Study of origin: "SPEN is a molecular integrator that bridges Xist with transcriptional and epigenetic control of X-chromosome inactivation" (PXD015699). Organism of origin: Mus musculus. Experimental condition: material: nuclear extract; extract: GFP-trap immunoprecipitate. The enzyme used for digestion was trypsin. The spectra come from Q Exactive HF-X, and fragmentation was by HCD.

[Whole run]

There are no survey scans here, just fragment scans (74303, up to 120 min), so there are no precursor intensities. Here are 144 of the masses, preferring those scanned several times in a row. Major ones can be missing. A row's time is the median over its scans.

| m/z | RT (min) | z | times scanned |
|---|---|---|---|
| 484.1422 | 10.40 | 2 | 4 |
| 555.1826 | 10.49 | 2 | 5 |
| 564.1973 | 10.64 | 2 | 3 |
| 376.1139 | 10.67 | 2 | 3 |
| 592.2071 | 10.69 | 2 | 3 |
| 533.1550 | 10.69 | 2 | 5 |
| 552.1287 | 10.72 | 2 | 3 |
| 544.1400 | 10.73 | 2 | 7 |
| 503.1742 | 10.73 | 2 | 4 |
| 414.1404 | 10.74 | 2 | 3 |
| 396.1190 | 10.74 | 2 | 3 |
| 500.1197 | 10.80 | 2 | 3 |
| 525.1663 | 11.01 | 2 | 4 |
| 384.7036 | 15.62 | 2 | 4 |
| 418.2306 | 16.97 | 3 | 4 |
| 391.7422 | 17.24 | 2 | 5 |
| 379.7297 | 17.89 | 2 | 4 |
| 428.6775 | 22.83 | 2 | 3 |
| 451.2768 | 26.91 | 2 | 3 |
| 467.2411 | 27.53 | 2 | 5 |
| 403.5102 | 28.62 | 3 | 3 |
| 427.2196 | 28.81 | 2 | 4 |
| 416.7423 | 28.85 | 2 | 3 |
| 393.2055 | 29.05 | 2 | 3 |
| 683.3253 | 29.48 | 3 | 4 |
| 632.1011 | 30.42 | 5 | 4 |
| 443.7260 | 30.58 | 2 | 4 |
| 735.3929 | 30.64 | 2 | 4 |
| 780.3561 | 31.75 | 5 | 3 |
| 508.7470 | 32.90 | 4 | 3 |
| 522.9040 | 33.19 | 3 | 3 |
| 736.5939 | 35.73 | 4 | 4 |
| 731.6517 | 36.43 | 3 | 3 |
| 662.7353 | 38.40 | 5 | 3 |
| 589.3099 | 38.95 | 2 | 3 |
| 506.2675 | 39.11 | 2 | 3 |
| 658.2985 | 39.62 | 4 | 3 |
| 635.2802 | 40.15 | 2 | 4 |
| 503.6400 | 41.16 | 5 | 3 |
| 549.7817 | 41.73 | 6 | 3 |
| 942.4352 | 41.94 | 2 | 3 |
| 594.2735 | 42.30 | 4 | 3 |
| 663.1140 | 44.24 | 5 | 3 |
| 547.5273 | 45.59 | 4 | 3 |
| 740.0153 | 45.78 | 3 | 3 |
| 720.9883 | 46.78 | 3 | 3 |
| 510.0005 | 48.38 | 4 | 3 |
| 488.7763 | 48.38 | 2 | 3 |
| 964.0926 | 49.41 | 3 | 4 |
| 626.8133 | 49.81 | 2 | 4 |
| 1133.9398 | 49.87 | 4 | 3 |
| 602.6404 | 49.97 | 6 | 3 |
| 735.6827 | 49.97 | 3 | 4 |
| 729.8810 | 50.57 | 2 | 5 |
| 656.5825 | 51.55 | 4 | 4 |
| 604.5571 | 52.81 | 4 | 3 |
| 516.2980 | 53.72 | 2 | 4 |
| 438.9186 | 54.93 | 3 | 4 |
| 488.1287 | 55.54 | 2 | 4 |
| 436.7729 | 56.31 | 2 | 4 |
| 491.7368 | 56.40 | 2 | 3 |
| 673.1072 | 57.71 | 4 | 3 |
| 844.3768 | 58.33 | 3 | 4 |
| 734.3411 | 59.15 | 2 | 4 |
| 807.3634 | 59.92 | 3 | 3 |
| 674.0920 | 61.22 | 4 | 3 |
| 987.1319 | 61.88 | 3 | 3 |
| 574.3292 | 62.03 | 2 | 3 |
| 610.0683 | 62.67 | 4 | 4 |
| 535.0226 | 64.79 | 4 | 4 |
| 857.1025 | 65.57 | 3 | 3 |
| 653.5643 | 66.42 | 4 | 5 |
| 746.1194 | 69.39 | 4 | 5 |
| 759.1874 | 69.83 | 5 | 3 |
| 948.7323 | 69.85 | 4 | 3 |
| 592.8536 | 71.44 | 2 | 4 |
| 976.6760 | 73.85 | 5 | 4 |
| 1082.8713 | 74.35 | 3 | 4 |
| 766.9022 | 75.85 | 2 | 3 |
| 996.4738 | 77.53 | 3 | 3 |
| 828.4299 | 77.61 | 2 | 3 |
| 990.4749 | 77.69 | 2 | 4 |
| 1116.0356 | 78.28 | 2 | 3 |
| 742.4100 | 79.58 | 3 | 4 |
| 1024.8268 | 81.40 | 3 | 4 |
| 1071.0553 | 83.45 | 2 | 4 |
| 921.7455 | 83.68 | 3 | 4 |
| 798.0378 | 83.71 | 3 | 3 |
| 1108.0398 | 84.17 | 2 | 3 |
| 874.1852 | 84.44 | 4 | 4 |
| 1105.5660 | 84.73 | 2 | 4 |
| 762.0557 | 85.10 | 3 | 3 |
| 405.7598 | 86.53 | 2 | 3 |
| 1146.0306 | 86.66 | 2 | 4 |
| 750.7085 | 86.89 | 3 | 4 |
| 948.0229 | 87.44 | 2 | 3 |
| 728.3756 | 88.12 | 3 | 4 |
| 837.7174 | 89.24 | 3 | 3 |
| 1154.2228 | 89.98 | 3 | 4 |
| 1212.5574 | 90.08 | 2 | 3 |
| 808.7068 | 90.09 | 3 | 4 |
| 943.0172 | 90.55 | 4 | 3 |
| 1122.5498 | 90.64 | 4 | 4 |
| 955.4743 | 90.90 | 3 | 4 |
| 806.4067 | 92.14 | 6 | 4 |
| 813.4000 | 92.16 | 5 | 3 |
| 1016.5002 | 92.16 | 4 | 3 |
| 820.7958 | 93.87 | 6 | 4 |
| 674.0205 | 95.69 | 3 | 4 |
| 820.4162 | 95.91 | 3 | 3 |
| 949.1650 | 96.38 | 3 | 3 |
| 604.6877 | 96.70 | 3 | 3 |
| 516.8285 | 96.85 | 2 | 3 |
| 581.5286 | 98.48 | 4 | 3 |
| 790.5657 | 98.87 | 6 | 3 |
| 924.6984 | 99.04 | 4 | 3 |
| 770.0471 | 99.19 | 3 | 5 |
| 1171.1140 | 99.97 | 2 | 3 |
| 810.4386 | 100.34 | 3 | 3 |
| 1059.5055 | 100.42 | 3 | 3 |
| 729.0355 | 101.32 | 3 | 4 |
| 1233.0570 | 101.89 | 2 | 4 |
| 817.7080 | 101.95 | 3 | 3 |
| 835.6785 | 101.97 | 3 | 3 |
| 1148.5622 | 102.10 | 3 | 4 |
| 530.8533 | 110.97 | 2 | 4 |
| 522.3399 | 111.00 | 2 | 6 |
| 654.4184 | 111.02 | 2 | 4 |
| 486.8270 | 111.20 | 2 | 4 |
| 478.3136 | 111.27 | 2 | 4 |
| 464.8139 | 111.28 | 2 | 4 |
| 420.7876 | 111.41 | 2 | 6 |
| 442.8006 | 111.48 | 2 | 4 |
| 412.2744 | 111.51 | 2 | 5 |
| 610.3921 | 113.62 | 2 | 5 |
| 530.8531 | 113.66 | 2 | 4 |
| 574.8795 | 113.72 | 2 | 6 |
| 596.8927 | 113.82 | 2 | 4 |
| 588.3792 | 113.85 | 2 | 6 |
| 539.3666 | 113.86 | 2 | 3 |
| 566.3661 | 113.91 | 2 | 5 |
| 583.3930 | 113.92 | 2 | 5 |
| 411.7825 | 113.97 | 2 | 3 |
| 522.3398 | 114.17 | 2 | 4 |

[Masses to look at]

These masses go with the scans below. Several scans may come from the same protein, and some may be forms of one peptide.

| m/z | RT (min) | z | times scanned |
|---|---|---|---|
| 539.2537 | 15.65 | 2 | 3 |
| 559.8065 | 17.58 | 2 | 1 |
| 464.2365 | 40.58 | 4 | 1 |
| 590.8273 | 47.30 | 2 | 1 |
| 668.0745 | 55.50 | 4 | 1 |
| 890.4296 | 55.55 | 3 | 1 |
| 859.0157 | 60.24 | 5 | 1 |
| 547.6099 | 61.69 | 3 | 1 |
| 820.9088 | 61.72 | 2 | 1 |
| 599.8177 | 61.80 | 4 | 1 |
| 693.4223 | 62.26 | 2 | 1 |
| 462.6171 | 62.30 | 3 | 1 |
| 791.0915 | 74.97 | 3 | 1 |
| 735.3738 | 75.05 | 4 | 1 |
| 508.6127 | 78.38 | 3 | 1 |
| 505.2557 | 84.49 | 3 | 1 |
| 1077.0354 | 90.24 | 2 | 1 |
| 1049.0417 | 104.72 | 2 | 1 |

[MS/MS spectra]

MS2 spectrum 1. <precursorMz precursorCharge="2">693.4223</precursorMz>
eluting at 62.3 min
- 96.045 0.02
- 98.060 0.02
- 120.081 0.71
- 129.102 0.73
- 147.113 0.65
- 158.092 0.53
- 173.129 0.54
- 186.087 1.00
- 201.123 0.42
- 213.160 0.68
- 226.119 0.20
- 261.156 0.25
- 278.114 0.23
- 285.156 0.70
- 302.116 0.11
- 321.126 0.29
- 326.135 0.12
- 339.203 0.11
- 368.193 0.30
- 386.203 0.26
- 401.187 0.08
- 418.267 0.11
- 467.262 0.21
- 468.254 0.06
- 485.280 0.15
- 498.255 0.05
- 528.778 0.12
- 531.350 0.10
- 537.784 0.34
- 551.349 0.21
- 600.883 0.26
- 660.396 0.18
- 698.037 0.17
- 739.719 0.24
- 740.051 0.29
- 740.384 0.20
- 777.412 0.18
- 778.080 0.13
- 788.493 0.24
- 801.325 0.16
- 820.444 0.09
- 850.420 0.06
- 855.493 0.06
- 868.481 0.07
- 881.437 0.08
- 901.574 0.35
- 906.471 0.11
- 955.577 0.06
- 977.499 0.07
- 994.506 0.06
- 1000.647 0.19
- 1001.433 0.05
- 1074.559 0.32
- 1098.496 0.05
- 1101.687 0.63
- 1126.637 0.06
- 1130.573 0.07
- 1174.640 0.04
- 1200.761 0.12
Assignment: NAVTVLKELSAIK 99%
What each peak is: 147.11 (y1) | 418.27 (y4) | 531.35 (y5) | 660.40 (y6) | 788.49 (y7) | 901.57 (y8) | 1000.65 (y9) | 1101.69 (y10) | 551.35 (y10²⁺) | 1200.76 (y11) | 600.88 (y11²⁺) | 186.09 (b2) | 285.16 (b3) | 386.20 (b4) | 855.49 (b8) | 1126.64 (b11) | 129.10 (y1-H2O) | 368.19 (b4-H2O) | 467.26 (b5-H2O) | 158.09 (a2) | 173.13 (internal VT-CO) | 201.12 (internal VT) | 213.16 (internal VL)

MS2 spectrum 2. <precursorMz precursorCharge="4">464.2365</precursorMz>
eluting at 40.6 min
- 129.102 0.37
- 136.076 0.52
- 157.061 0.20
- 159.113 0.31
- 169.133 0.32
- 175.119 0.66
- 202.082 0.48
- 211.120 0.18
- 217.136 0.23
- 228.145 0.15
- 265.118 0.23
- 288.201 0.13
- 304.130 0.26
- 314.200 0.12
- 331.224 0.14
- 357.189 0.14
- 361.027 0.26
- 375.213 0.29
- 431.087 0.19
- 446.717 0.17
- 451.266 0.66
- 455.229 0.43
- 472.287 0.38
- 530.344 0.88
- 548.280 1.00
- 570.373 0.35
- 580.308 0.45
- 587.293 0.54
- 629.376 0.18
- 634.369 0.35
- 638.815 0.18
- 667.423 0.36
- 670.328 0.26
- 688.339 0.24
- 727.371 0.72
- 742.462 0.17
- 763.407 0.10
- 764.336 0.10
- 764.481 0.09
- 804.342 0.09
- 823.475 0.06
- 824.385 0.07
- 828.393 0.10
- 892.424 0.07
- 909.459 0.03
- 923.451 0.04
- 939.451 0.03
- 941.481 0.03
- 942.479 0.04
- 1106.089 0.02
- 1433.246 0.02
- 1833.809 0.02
Assignment: ARFPDTASVQSSFERR 99%
What each peak is: 175.12 (y1) | 331.22 (y2) | 909.46 (y7) | 455.23 (y7²⁺) | 548.28 (y9²⁺) | 228.15 (b2) | 375.21 (b3) | 587.29 (b5) | 688.34 (b6) | 892.42 (y7-NH3) | 446.72 (y7-NH3²⁺) | 211.12 (b2-NH3) | 670.33 (b6-H2O) | 828.39 (b8-H2O)

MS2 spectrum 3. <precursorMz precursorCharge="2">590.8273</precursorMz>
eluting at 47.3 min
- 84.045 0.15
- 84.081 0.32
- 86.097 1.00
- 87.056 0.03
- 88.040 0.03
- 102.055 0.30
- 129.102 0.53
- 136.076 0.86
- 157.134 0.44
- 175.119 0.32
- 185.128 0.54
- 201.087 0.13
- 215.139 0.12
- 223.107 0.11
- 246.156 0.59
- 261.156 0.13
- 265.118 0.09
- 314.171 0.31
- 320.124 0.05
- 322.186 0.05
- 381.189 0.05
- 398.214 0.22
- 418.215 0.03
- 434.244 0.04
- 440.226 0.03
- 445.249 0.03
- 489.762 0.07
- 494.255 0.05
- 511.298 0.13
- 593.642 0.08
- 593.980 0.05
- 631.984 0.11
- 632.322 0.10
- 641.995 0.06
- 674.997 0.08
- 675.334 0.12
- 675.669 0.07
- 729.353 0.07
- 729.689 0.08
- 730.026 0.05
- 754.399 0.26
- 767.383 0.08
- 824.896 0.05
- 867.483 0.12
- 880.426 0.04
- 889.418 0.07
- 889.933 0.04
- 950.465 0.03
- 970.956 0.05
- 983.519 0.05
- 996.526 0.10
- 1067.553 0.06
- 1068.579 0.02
Assignment: LAELGWLHNK 99%
What each peak is: 261.16 (y2) | 398.21 (y3) | 511.30 (y4) | 754.40 (y6) | 867.48 (y7) | 434.24 (y7²⁺) | 996.53 (y8) | 1067.55 (y9) | 185.13 (b2) | 314.17 (b3) | 129.10 (y1-H2O) | 381.19 (y3-NH3) | 489.76 (y8-H2O²⁺) | 157.13 (a2) | 201.09 (internal AE) | 494.26 (internal GWLH) | 84.05 (imm E-H2O) | 84.08 (imm K-NH3) | 86.10 (imm L/I) | 87.06 (imm N) | 102.06 (imm E)

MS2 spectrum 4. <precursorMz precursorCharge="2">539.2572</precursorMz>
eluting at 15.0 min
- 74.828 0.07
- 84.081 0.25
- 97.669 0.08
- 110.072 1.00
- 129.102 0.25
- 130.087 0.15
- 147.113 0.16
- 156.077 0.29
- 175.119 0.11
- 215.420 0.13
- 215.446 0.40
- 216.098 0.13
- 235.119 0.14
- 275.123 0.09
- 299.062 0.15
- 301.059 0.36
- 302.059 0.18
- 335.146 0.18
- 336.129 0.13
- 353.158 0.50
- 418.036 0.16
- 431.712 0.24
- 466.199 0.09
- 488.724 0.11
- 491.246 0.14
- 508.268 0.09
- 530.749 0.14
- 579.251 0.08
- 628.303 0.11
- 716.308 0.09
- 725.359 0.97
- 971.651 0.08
Assignment: TNHPHSAGEK 99%
What each peak is: 147.11 (y1) | 491.25 (y5) | 628.30 (y6) | 725.36 (y7) | 431.71 (y8²⁺) | 216.10 (b2) | 353.16 (b3) | 466.20 (b9²⁺) | 129.10 (y1-H2O) | 130.09 (y1-NH3) | 335.15 (b3-H2O) | 336.13 (b3-NH3) | 530.75 (prec-NH3²⁺) | 235.12 (internal HP) | 579.25 (internal PHSAGE) | 84.08 (imm K-NH3) | 110.07 (imm H)

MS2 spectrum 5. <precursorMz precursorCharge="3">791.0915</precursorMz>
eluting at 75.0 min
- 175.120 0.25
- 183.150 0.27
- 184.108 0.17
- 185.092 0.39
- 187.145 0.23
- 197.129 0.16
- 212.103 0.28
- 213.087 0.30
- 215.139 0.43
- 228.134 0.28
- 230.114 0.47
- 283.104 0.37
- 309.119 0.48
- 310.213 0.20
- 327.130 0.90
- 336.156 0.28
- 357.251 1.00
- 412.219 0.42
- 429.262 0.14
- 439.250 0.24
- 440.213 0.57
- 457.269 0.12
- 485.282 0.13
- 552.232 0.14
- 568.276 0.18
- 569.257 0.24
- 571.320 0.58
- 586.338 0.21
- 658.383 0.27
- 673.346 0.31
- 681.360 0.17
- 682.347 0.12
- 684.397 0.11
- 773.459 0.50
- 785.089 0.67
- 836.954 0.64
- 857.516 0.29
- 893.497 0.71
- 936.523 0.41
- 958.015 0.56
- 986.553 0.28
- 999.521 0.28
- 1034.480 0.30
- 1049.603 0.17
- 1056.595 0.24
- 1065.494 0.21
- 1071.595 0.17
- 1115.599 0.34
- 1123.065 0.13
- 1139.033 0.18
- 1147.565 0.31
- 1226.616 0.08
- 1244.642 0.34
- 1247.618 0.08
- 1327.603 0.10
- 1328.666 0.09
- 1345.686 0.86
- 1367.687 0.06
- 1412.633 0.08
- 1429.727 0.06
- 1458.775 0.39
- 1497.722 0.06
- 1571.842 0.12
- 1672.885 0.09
Assignment: QTNLELTLLTEEEKAATEPLK 99%
What each peak is: 357.25 (y3) | 658.38 (y6) | 857.52 (y8) | 429.26 (y8²⁺) | 986.55 (y9) | 1115.60 (y10) | 1244.64 (y11) | 1345.69 (y12) | 673.35 (y12²⁺) | 1458.78 (y13) | 1571.84 (y14) | 1672.89 (y15) | 836.95 (y15²⁺) | 893.50 (y16²⁺) | 958.02 (y17²⁺) | 1071.60 (y19²⁺) | 230.11 (b2) | 1226.62 (y11-H2O) | 1328.67 (y12-NH3) | 212.10 (b2-H2O) | 213.09 (b2-NH3) | 327.13 (b3-NH3) | 440.21 (b4-NH3) | 568.28 (b5-H2O) | 569.26 (b5-NH3) | 681.36 (b6-H2O) | 682.35 (b6-NH3) | 1367.69 (b12-H2O) | 1497.72 (b13-NH3) | 785.09 (prec-H2O³⁺) | 187.15 (internal LT-CO) | 197.13 (internal LT-H2O) | 215.14 (internal LT) | 228.13 (internal NL) | 457.27 (internal LELT)

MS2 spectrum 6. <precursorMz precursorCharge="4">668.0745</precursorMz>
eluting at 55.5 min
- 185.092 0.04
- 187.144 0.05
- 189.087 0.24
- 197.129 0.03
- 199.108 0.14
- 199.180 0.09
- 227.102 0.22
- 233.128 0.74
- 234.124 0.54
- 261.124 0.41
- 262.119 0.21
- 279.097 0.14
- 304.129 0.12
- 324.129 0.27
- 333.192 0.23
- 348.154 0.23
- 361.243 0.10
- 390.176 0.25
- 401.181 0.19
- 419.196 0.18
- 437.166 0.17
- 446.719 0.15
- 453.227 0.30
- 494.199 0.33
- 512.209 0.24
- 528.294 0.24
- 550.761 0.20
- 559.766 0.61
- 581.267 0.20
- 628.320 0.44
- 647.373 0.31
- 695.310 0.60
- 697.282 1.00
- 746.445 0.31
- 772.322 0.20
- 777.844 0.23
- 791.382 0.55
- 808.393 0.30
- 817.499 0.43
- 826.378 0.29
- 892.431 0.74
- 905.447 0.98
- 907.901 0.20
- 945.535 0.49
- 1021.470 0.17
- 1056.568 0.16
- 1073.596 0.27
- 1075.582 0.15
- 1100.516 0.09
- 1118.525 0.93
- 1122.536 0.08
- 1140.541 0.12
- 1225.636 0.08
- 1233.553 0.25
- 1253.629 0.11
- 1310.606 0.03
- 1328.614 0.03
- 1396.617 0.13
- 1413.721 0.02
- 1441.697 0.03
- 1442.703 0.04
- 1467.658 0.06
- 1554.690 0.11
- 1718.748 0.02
Assignment: DAHSTPYYYARPQTLPLNYQDR 90%
What each peak is: 581.27 (y4) | 695.31 (y5) | 348.15 (y5²⁺) | 808.39 (y6) | 905.45 (y7) | 453.23 (y7²⁺) | 324.13 (b3) | 512.21 (b5) | 772.32 (b7) | 826.38 (b14²⁺) | 401.18 (y3-NH3) | 494.20 (b5-H2O)
Likely co-fragmented peptide: NFQQAVQSALTK, charge 2, m/z 667.86; its peaks: 262.12 (b2) | 361.24 (y3) | 390.18 (b3) | 647.37 (y6) | 945.54 (y9) | 1073.60 (y10)

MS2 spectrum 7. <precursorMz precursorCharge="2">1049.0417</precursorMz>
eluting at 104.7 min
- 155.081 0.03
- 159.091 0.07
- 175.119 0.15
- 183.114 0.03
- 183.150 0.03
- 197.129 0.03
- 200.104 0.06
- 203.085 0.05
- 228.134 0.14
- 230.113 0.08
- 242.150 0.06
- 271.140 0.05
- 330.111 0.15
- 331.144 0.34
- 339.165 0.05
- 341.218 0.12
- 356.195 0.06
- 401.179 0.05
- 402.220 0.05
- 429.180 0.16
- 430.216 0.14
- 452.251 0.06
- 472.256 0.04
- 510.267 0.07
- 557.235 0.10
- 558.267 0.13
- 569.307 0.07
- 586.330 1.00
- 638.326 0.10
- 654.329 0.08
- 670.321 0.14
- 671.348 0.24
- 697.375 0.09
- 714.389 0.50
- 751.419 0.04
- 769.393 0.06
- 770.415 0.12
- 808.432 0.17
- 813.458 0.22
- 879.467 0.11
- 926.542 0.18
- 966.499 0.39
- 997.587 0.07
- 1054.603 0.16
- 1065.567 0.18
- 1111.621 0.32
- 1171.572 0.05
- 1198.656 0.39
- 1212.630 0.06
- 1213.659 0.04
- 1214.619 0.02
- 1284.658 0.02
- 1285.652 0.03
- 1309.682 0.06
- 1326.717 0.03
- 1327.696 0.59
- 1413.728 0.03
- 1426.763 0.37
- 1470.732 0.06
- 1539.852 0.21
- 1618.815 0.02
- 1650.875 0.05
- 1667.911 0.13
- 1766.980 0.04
Assignment: AQQEITVQQLM[Oxidation]AHLDSIR 40%; or AQQETIVQQLM[Oxidation]AHLDSIR 20%; or something else 40%
What each peak is (first sequence): 175.12 (y1) | 1327.70 (y11) | 1426.76 (y12) | 200.10 (b2) | 671.35 (b6) | 770.42 (b7) | 472.26 (y4-H2O) | 586.33 (y5-NH3) | 1309.68 (y11-H2O) | 654.33 (b6-NH3) | 356.20 (internal VQQ)

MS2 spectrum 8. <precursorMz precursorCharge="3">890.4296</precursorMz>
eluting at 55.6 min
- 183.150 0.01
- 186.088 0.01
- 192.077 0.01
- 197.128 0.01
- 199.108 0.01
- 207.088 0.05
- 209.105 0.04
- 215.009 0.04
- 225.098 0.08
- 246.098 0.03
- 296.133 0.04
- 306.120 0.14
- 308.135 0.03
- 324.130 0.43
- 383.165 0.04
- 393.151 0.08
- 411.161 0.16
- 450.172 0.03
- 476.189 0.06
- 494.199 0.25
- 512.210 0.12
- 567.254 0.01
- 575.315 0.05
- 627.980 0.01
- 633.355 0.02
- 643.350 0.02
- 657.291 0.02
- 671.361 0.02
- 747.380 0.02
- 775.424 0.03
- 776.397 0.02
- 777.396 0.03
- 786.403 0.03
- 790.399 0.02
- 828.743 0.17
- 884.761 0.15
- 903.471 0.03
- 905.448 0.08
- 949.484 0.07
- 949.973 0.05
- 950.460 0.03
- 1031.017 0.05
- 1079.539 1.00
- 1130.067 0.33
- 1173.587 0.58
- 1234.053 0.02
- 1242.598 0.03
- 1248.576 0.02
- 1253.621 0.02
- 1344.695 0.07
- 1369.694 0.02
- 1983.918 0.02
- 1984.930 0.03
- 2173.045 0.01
Same neutral mass as scan 6, in a different charge state and at about the same time. The peaks in common include that scan's b3, b5 and y7.
Assignment: DAHSTPYYYARPQTLPLNYQDR 90%
What each peak is: 905.45 (y7) | 1344.70 (y11) | 949.48 (y15²⁺) | 1031.02 (y16²⁺) | 1079.54 (y17²⁺) | 1130.07 (y18²⁺) | 1173.59 (y19²⁺) | 324.13 (b3) | 411.16 (b4) | 512.21 (b5) | 306.12 (b3-H2O) | 393.15 (b4-H2O) | 494.20 (b5-H2O) | 296.13 (a3) | 383.17 (a4) | 884.76 (prec-NH3³⁺) | 199.11 (internal TP) | 207.09 (internal HS-H2O) | 209.11 (internal AH) | 225.10 (internal HS)

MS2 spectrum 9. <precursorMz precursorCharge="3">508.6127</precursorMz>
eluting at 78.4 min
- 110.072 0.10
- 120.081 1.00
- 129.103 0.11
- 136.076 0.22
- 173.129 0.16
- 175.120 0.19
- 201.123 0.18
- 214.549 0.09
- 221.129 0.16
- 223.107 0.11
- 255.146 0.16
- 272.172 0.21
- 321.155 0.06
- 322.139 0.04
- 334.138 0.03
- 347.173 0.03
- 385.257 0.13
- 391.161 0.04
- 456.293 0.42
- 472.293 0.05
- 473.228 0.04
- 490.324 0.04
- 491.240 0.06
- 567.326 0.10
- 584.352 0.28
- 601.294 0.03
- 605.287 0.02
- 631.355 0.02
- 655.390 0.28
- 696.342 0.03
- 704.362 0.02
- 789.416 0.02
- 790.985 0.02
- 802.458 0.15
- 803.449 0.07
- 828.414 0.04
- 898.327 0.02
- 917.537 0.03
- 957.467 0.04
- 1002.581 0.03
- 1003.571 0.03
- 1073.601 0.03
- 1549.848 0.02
Assignment: VTSYASLFAQALPR 99%
What each peak is: 175.12 (y1) | 272.17 (y2) | 385.26 (y3) | 456.29 (y4) | 584.35 (y5) | 655.39 (y6) | 802.46 (y7) | 1002.58 (y9) | 201.12 (b2) | 255.15 (y2-NH3) | 567.33 (y5-NH3) | 704.36 (b7-H2O) | 173.13 (a2) | 322.14 (internal SYA) | 347.17 (internal FAQ) | 120.08 (imm F) | 136.08 (imm Y)

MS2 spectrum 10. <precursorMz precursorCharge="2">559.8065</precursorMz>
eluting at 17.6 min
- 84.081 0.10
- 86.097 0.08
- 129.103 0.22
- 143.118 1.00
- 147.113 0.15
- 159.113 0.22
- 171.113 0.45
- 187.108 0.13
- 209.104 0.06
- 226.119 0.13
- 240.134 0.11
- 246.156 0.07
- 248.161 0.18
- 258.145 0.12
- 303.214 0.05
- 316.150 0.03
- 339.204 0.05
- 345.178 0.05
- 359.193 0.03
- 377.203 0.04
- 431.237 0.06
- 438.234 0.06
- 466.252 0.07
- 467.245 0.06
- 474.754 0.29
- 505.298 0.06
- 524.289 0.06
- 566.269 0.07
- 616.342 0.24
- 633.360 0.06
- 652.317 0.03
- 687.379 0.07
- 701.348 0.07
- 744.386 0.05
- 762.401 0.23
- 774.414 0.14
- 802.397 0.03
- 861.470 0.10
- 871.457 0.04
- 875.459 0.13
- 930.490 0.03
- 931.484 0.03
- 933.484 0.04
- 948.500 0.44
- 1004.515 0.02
Assignment: AVSVEQKETK 99%
What each peak is: 147.11 (y1) | 248.16 (y2) | 377.20 (y3) | 505.30 (y4) | 633.36 (y5) | 762.40 (y6) | 861.47 (y7) | 431.24 (y7²⁺) | 948.50 (y8) | 474.75 (y8²⁺) | 524.29 (y9²⁺) | 171.11 (b2) | 258.15 (b3) | 871.46 (b8) | 129.10 (y1-H2O) | 359.19 (y3-H2O) | 744.39 (y6-H2O) | 930.49 (y8-H2O) | 240.13 (b3-H2O) | 339.20 (b4-H2O) | 143.12 (a2) | 159.11 (internal VS-CO) | 187.11 (internal VS) | 316.15 (internal SVE) | 84.08 (imm K-NH3)

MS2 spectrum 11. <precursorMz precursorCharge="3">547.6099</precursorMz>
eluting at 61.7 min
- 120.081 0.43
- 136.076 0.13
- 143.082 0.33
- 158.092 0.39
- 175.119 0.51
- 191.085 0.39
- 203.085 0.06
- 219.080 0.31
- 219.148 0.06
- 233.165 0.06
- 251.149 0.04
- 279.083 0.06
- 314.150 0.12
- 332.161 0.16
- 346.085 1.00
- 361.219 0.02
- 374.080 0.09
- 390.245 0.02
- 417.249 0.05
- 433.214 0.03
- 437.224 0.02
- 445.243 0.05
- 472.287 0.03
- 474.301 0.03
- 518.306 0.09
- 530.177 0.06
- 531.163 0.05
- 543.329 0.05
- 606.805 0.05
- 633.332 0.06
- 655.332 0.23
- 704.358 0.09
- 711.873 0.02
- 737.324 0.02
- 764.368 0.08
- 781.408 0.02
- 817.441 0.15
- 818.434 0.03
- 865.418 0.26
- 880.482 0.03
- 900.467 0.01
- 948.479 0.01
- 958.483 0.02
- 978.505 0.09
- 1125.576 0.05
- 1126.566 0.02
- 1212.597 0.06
Assignment: SMIPSFITMDQSRK 99%
What each peak is: 390.25 (y3) | 518.31 (y4) | 633.33 (y5) | 764.37 (y6) | 865.42 (y7) | 433.21 (y7²⁺) | 978.51 (y8) | 1125.58 (y9) | 1212.60 (y10) | 606.81 (y10²⁺) | 655.33 (y11²⁺) | 437.22 (y11³⁺) | 711.87 (y12²⁺) | 219.08 (b2) | 332.16 (b3) | 314.15 (b3-H2O) | 191.09 (a2) | 445.24 (internal IPSF) | 120.08 (imm F)
Likely co-fragmented peptide: MM[Oxidation]LDDIVSR, charge 2, m/z 548.26; its peaks: 175.12 (y1) | 279.08 (b2) | 361.22 (y3) | 474.30 (y4) | 704.36 (y6) | 817.44 (y7)

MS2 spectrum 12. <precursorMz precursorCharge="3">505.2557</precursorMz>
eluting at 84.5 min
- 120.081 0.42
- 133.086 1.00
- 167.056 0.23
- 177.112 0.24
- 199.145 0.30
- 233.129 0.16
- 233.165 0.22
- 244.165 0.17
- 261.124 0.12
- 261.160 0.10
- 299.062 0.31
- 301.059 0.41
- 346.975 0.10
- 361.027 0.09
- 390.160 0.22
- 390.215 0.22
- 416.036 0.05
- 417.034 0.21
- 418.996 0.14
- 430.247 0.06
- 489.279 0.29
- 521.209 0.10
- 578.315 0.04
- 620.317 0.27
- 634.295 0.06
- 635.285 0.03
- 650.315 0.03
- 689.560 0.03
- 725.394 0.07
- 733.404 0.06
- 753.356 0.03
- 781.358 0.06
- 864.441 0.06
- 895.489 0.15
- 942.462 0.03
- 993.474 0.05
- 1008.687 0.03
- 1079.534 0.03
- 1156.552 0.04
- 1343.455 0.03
Assignment: IFPYEMLMVTNR 99%
What each peak is: 390.22 (y3) | 489.28 (y4) | 620.32 (y5) | 733.40 (y6) | 864.44 (y7) | 993.47 (y8) | 1156.55 (y9) | 261.16 (b2) | 650.32 (b5) | 781.36 (b6) | 233.17 (a2) | 521.21 (internal PYEM) | 634.30 (internal PYEML) | 120.08 (imm F)

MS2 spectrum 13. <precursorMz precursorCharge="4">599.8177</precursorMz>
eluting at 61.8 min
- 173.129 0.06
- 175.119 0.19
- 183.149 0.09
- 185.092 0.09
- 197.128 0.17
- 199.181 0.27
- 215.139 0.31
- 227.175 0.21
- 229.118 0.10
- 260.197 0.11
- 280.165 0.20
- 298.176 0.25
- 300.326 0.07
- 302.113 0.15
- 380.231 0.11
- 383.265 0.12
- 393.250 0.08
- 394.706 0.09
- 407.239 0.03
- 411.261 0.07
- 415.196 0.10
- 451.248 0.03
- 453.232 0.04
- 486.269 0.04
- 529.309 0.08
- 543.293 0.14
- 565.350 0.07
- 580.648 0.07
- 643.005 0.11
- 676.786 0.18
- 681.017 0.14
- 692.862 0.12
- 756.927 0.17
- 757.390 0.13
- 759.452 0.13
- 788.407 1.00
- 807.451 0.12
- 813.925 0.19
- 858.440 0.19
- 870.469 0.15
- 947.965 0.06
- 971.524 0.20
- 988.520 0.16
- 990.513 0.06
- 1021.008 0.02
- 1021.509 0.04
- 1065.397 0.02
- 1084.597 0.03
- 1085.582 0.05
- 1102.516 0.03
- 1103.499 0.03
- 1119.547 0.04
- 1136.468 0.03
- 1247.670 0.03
Assignment: ELIDWLIEHKEASDRETAIK 90%
What each peak is: 260.20 (y2) | 990.51 (y9) | 1247.67 (y11) | 692.86 (y12²⁺) | 757.39 (y13²⁺) | 813.93 (y14²⁺) | 870.47 (y15²⁺) | 580.65 (y15³⁺) | 1021.01 (y17²⁺) | 681.02 (y17³⁺) | 453.23 (b4-H2O) | 215.14 (a2) | 415.20 (internal IDW) | 1021.51 (y17²⁺+i)

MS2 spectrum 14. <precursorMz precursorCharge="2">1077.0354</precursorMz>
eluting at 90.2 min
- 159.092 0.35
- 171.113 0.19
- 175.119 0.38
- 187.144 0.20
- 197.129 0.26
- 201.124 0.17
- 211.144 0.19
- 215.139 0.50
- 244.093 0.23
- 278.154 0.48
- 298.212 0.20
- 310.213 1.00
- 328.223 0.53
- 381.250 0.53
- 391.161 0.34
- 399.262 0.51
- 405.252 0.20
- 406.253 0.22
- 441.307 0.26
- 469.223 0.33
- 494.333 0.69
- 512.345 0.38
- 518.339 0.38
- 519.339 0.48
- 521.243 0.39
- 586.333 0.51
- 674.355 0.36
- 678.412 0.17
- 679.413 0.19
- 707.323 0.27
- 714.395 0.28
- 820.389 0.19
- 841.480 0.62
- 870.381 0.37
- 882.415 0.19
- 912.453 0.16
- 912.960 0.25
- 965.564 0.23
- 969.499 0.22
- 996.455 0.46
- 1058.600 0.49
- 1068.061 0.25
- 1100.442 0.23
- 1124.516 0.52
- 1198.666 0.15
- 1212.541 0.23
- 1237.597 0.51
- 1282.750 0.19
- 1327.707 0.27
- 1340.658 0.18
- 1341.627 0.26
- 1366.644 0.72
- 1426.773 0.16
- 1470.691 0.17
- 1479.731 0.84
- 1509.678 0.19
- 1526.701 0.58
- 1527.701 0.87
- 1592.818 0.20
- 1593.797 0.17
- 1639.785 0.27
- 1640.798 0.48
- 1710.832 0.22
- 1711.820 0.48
Assignment: AVFDQIIELQNAQDVMYR 99%
What each peak is: 175.12 (y1) | 469.22 (y3) | 882.42 (y7) | 996.46 (y8) | 1124.52 (y9) | 1237.60 (y10) | 1366.64 (y11) | 1479.73 (y12) | 1592.82 (y13) | 171.11 (b2) | 674.36 (b6) | 391.16 (internal FDQ)
Likely co-fragmented peptide: LTILALGEKLNDYWNEMK, charge 2, m/z 1076.06; its peaks: 215.14 (b2) | 278.15 (y2) | 328.22 (b3) | 441.31 (b4) | 512.35 (b5) | 521.24 (y4) | 707.32 (y5) | 870.38 (y6) | 1212.54 (y9) | 1526.70 (y12) | 1639.79 (y13)

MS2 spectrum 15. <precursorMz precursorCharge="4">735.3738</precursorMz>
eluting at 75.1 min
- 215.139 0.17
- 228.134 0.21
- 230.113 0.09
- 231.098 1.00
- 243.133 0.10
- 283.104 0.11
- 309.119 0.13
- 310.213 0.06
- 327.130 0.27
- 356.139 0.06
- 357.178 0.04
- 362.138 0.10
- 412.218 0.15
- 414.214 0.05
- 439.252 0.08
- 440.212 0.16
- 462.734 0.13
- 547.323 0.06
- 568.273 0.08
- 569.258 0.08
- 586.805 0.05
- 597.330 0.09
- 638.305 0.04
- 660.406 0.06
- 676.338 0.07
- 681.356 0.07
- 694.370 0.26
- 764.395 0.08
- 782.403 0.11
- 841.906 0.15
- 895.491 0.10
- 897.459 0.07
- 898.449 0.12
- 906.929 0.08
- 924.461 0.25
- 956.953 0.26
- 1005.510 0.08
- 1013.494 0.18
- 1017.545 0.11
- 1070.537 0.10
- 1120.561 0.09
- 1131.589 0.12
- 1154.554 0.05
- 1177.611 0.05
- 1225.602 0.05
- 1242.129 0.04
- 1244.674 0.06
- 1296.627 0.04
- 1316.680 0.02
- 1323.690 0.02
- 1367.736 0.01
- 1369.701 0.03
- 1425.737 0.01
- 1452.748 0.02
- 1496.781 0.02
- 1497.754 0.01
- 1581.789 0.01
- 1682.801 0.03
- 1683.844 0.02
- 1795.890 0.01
Against scan 5, this peptide measures about 567.21 Da heavier. Shared peaks include that scan's b2. Moved by the same mass, divided by the ion's charge: scan 5's y3 to 924.46 (y8 here), y10 to 1682.80 (y15 here), y12²⁺ to 956.95 (y17²⁺ here), y15²⁺ to 1120.56 (y20²⁺ here).
Assignment: QTNLELTLLTEEEKAATEPLKSHMPD 90%
What each peak is: 231.10 (y2) | 362.14 (y3) | 924.46 (y8) | 462.73 (y8²⁺) | 1154.55 (y10) | 1296.63 (y12) | 1682.80 (y15) | 841.91 (y15²⁺) | 956.95 (y17²⁺) | 638.31 (y17³⁺) | 1013.49 (y18²⁺) | 1120.56 (y20²⁺) | 230.11 (b2) | 327.13 (b3-NH3) | 440.21 (b4-NH3) | 568.27 (b5-H2O) | 569.26 (b5-NH3) | 681.36 (b6-H2O) | 782.40 (b7-H2O) | 895.49 (b8-H2O) | 215.14 (internal LT) | 228.13 (internal NL) | 243.13 (internal LE) | 356.14 (internal SHM) | 357.18 (internal NLE) | 694.37 (internal PLKSHM)

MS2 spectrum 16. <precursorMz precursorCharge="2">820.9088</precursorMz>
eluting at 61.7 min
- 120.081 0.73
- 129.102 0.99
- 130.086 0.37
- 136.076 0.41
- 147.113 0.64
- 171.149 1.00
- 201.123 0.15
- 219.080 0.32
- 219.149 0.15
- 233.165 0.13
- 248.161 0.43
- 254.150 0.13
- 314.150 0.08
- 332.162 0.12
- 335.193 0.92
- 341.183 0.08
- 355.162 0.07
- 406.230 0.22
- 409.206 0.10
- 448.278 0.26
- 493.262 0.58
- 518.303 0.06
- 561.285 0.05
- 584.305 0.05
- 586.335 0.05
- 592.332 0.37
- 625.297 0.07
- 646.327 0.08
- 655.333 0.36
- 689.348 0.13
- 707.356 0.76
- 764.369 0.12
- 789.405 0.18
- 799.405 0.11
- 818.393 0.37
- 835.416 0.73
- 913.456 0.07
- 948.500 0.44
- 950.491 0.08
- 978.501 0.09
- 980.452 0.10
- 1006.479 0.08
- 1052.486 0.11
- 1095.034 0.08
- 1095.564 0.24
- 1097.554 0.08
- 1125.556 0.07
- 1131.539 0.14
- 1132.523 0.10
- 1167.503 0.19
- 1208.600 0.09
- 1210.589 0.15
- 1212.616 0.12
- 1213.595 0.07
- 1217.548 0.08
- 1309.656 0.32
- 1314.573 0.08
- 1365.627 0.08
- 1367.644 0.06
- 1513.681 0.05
Same neutral mass as scan 11, at another charge and at about the same time. The peaks in common include that scan's b2, b3, y4, y6, y8, y9, y10 and y11²⁺.
Assignment: SMIPSFITMDQSRK 99%
What each peak is: 147.11 (y1) | 518.30 (y4) | 764.37 (y6) | 978.50 (y8) | 1125.56 (y9) | 1212.62 (y10) | 1309.66 (y11) | 655.33 (y11²⁺) | 219.08 (b2) | 332.16 (b3) | 129.10 (y1-H2O) | 130.09 (y1-NH3) | 646.33 (y11-H2O²⁺) | 314.15 (b3-H2O) | 120.08 (imm F)

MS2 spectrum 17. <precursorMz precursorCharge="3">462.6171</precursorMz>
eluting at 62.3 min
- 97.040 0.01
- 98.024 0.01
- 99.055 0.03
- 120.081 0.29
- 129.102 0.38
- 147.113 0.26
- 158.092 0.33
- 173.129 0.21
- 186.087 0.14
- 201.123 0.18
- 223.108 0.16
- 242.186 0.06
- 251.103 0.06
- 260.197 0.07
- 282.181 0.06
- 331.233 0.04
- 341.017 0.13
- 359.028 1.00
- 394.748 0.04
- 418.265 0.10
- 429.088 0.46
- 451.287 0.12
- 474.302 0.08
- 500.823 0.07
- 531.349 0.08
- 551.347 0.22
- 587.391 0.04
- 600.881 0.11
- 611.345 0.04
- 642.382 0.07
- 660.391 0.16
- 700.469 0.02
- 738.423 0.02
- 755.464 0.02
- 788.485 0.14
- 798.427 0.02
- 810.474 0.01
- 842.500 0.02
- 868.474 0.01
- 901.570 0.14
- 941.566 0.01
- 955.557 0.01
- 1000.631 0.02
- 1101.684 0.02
The same neutral mass as scan 1, in a different charge state and at about the same time. Shared peaks include that scan's y5, y6, y7, y8, y9, y10, y10²⁺ and y11²⁺.
Assignment: NAVTVLKELSAIK 99%
What each peak is: 147.11 (y1) | 260.20 (y2) | 331.23 (y3) | 418.27 (y4) | 531.35 (y5) | 660.39 (y6) | 788.49 (y7) | 394.75 (y7²⁺) | 901.57 (y8) | 451.29 (y8²⁺) | 1000.63 (y9) | 500.82 (y9²⁺) | 1101.68 (y10) | 551.35 (y10²⁺) | 600.88 (y11²⁺) | 186.09 (b2) | 129.10 (y1-H2O) | 242.19 (y2-H2O) | 201.12 (y4-NH3²⁺) | 642.38 (y6-H2O) | 158.09 (a2)

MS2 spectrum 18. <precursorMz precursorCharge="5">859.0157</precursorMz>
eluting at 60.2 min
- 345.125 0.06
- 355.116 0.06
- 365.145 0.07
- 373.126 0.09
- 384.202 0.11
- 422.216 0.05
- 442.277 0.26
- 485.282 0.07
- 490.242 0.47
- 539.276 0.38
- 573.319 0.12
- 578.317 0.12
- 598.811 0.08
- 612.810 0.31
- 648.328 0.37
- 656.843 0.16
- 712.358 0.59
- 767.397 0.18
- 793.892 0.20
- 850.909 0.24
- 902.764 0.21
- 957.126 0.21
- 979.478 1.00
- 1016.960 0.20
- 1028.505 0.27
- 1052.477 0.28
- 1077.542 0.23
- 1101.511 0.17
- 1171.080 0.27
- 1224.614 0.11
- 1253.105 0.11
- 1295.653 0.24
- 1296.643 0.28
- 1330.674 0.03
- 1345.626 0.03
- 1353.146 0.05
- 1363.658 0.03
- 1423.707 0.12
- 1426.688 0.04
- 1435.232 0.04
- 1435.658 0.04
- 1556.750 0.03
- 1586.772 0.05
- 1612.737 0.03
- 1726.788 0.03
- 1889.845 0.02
Assignment: NGLHRPVSTDFAQYNSYGDISGGVRDYQTLPDGHMPAVR 90%
What each peak is: 442.28 (y4) | 573.32 (y5) | 767.40 (y7) | 384.20 (y7²⁺) | 979.48 (y9) | 490.24 (y9²⁺) | 1028.51 (y19²⁺) | 1171.08 (y22²⁺) | 1353.15 (y25²⁺) | 422.22 (b4) | 578.32 (b5) | 1077.54 (b10) | 539.28 (b10²⁺) | 1224.61 (b11) | 612.81 (b11²⁺) | 1295.65 (b12) | 648.33 (b12²⁺) | 1423.71 (b13) | 712.36 (b13²⁺) | 1586.77 (b14) | 793.89 (b14²⁺) | 850.91 (b15²⁺) | 365.15 (internal YNS)

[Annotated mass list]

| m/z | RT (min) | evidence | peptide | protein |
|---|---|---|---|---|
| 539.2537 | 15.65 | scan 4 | TNHPHSAGEK | Ska2 |
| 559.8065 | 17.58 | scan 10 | AVSVEQKETK | Ska2 |
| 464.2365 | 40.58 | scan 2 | ARFPDTASVQSSFERR | Sltm |
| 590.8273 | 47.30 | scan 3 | LAELGWLHNK | Tubgcp3 |
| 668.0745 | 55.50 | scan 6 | DAHSTPYYYARPQTLPLNYQDR | Tubgcp3 |
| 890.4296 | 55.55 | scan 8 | DAHSTPYYYARPQTLPLNYQDR | Tubgcp3 |
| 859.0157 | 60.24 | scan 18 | NGLHRPVSTDFAQYNSYGDISGGVRDYQTLPDGHMPAVR | Ablim1 |
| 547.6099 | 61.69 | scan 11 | SMIPSFITMDQSRK | Tubgcp3 |
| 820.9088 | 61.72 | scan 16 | SMIPSFITMDQSRK | Tubgcp3 |
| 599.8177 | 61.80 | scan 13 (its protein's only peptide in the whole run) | ELIDWLIEHKEASDRETAIK | Deptor (rests on one peptide) |
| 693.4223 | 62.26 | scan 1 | NAVTVLKELSAIK | Ska2 |
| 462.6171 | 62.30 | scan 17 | NAVTVLKELSAIK | Ska2 |
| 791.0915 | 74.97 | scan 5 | QTNLELTLLTEEEKAATEPLK | Ska2 |
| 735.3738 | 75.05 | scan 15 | QTNLELTLLTEEEKAATEPLKSHMPD | Ska2 |
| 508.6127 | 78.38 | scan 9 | VTSYASLFAQALPR | Tubgcp3 |
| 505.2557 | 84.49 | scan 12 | IFPYEMLMVTNR | Ablim1 |
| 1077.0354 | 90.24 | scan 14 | AVFDQIIELQNAQDVMYR | Tubgcp3 |
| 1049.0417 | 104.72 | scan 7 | AQQEITVQQLM[Oxidation]AHLDSIR (only a guess) | Ccdc90b, if the peptide is right |

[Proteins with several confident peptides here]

- Scans 1, 4, 5, 10, 15 and 17: 5 peptides of SKA complex subunit 2 (Ska2, Q9CR46). These scans cover residues 32-54, 66-75 and 95-120 of its 120 residues.
- Scans 3, 6, 8, 9, 11, 14 and 16: 5 peptides of Gamma-tubulin complex component 3 (Tubgcp3, P58854). These scans cover residues 111-146, 292-301, 467-480 and 775-792 of its 905 residues.
- Scans 12 and 18: 2 peptides of Actin-binding LIM protein 1 (Ablim1, Q8K4G5). These scans cover residues 745-783 and 798-809 of its 861 residues.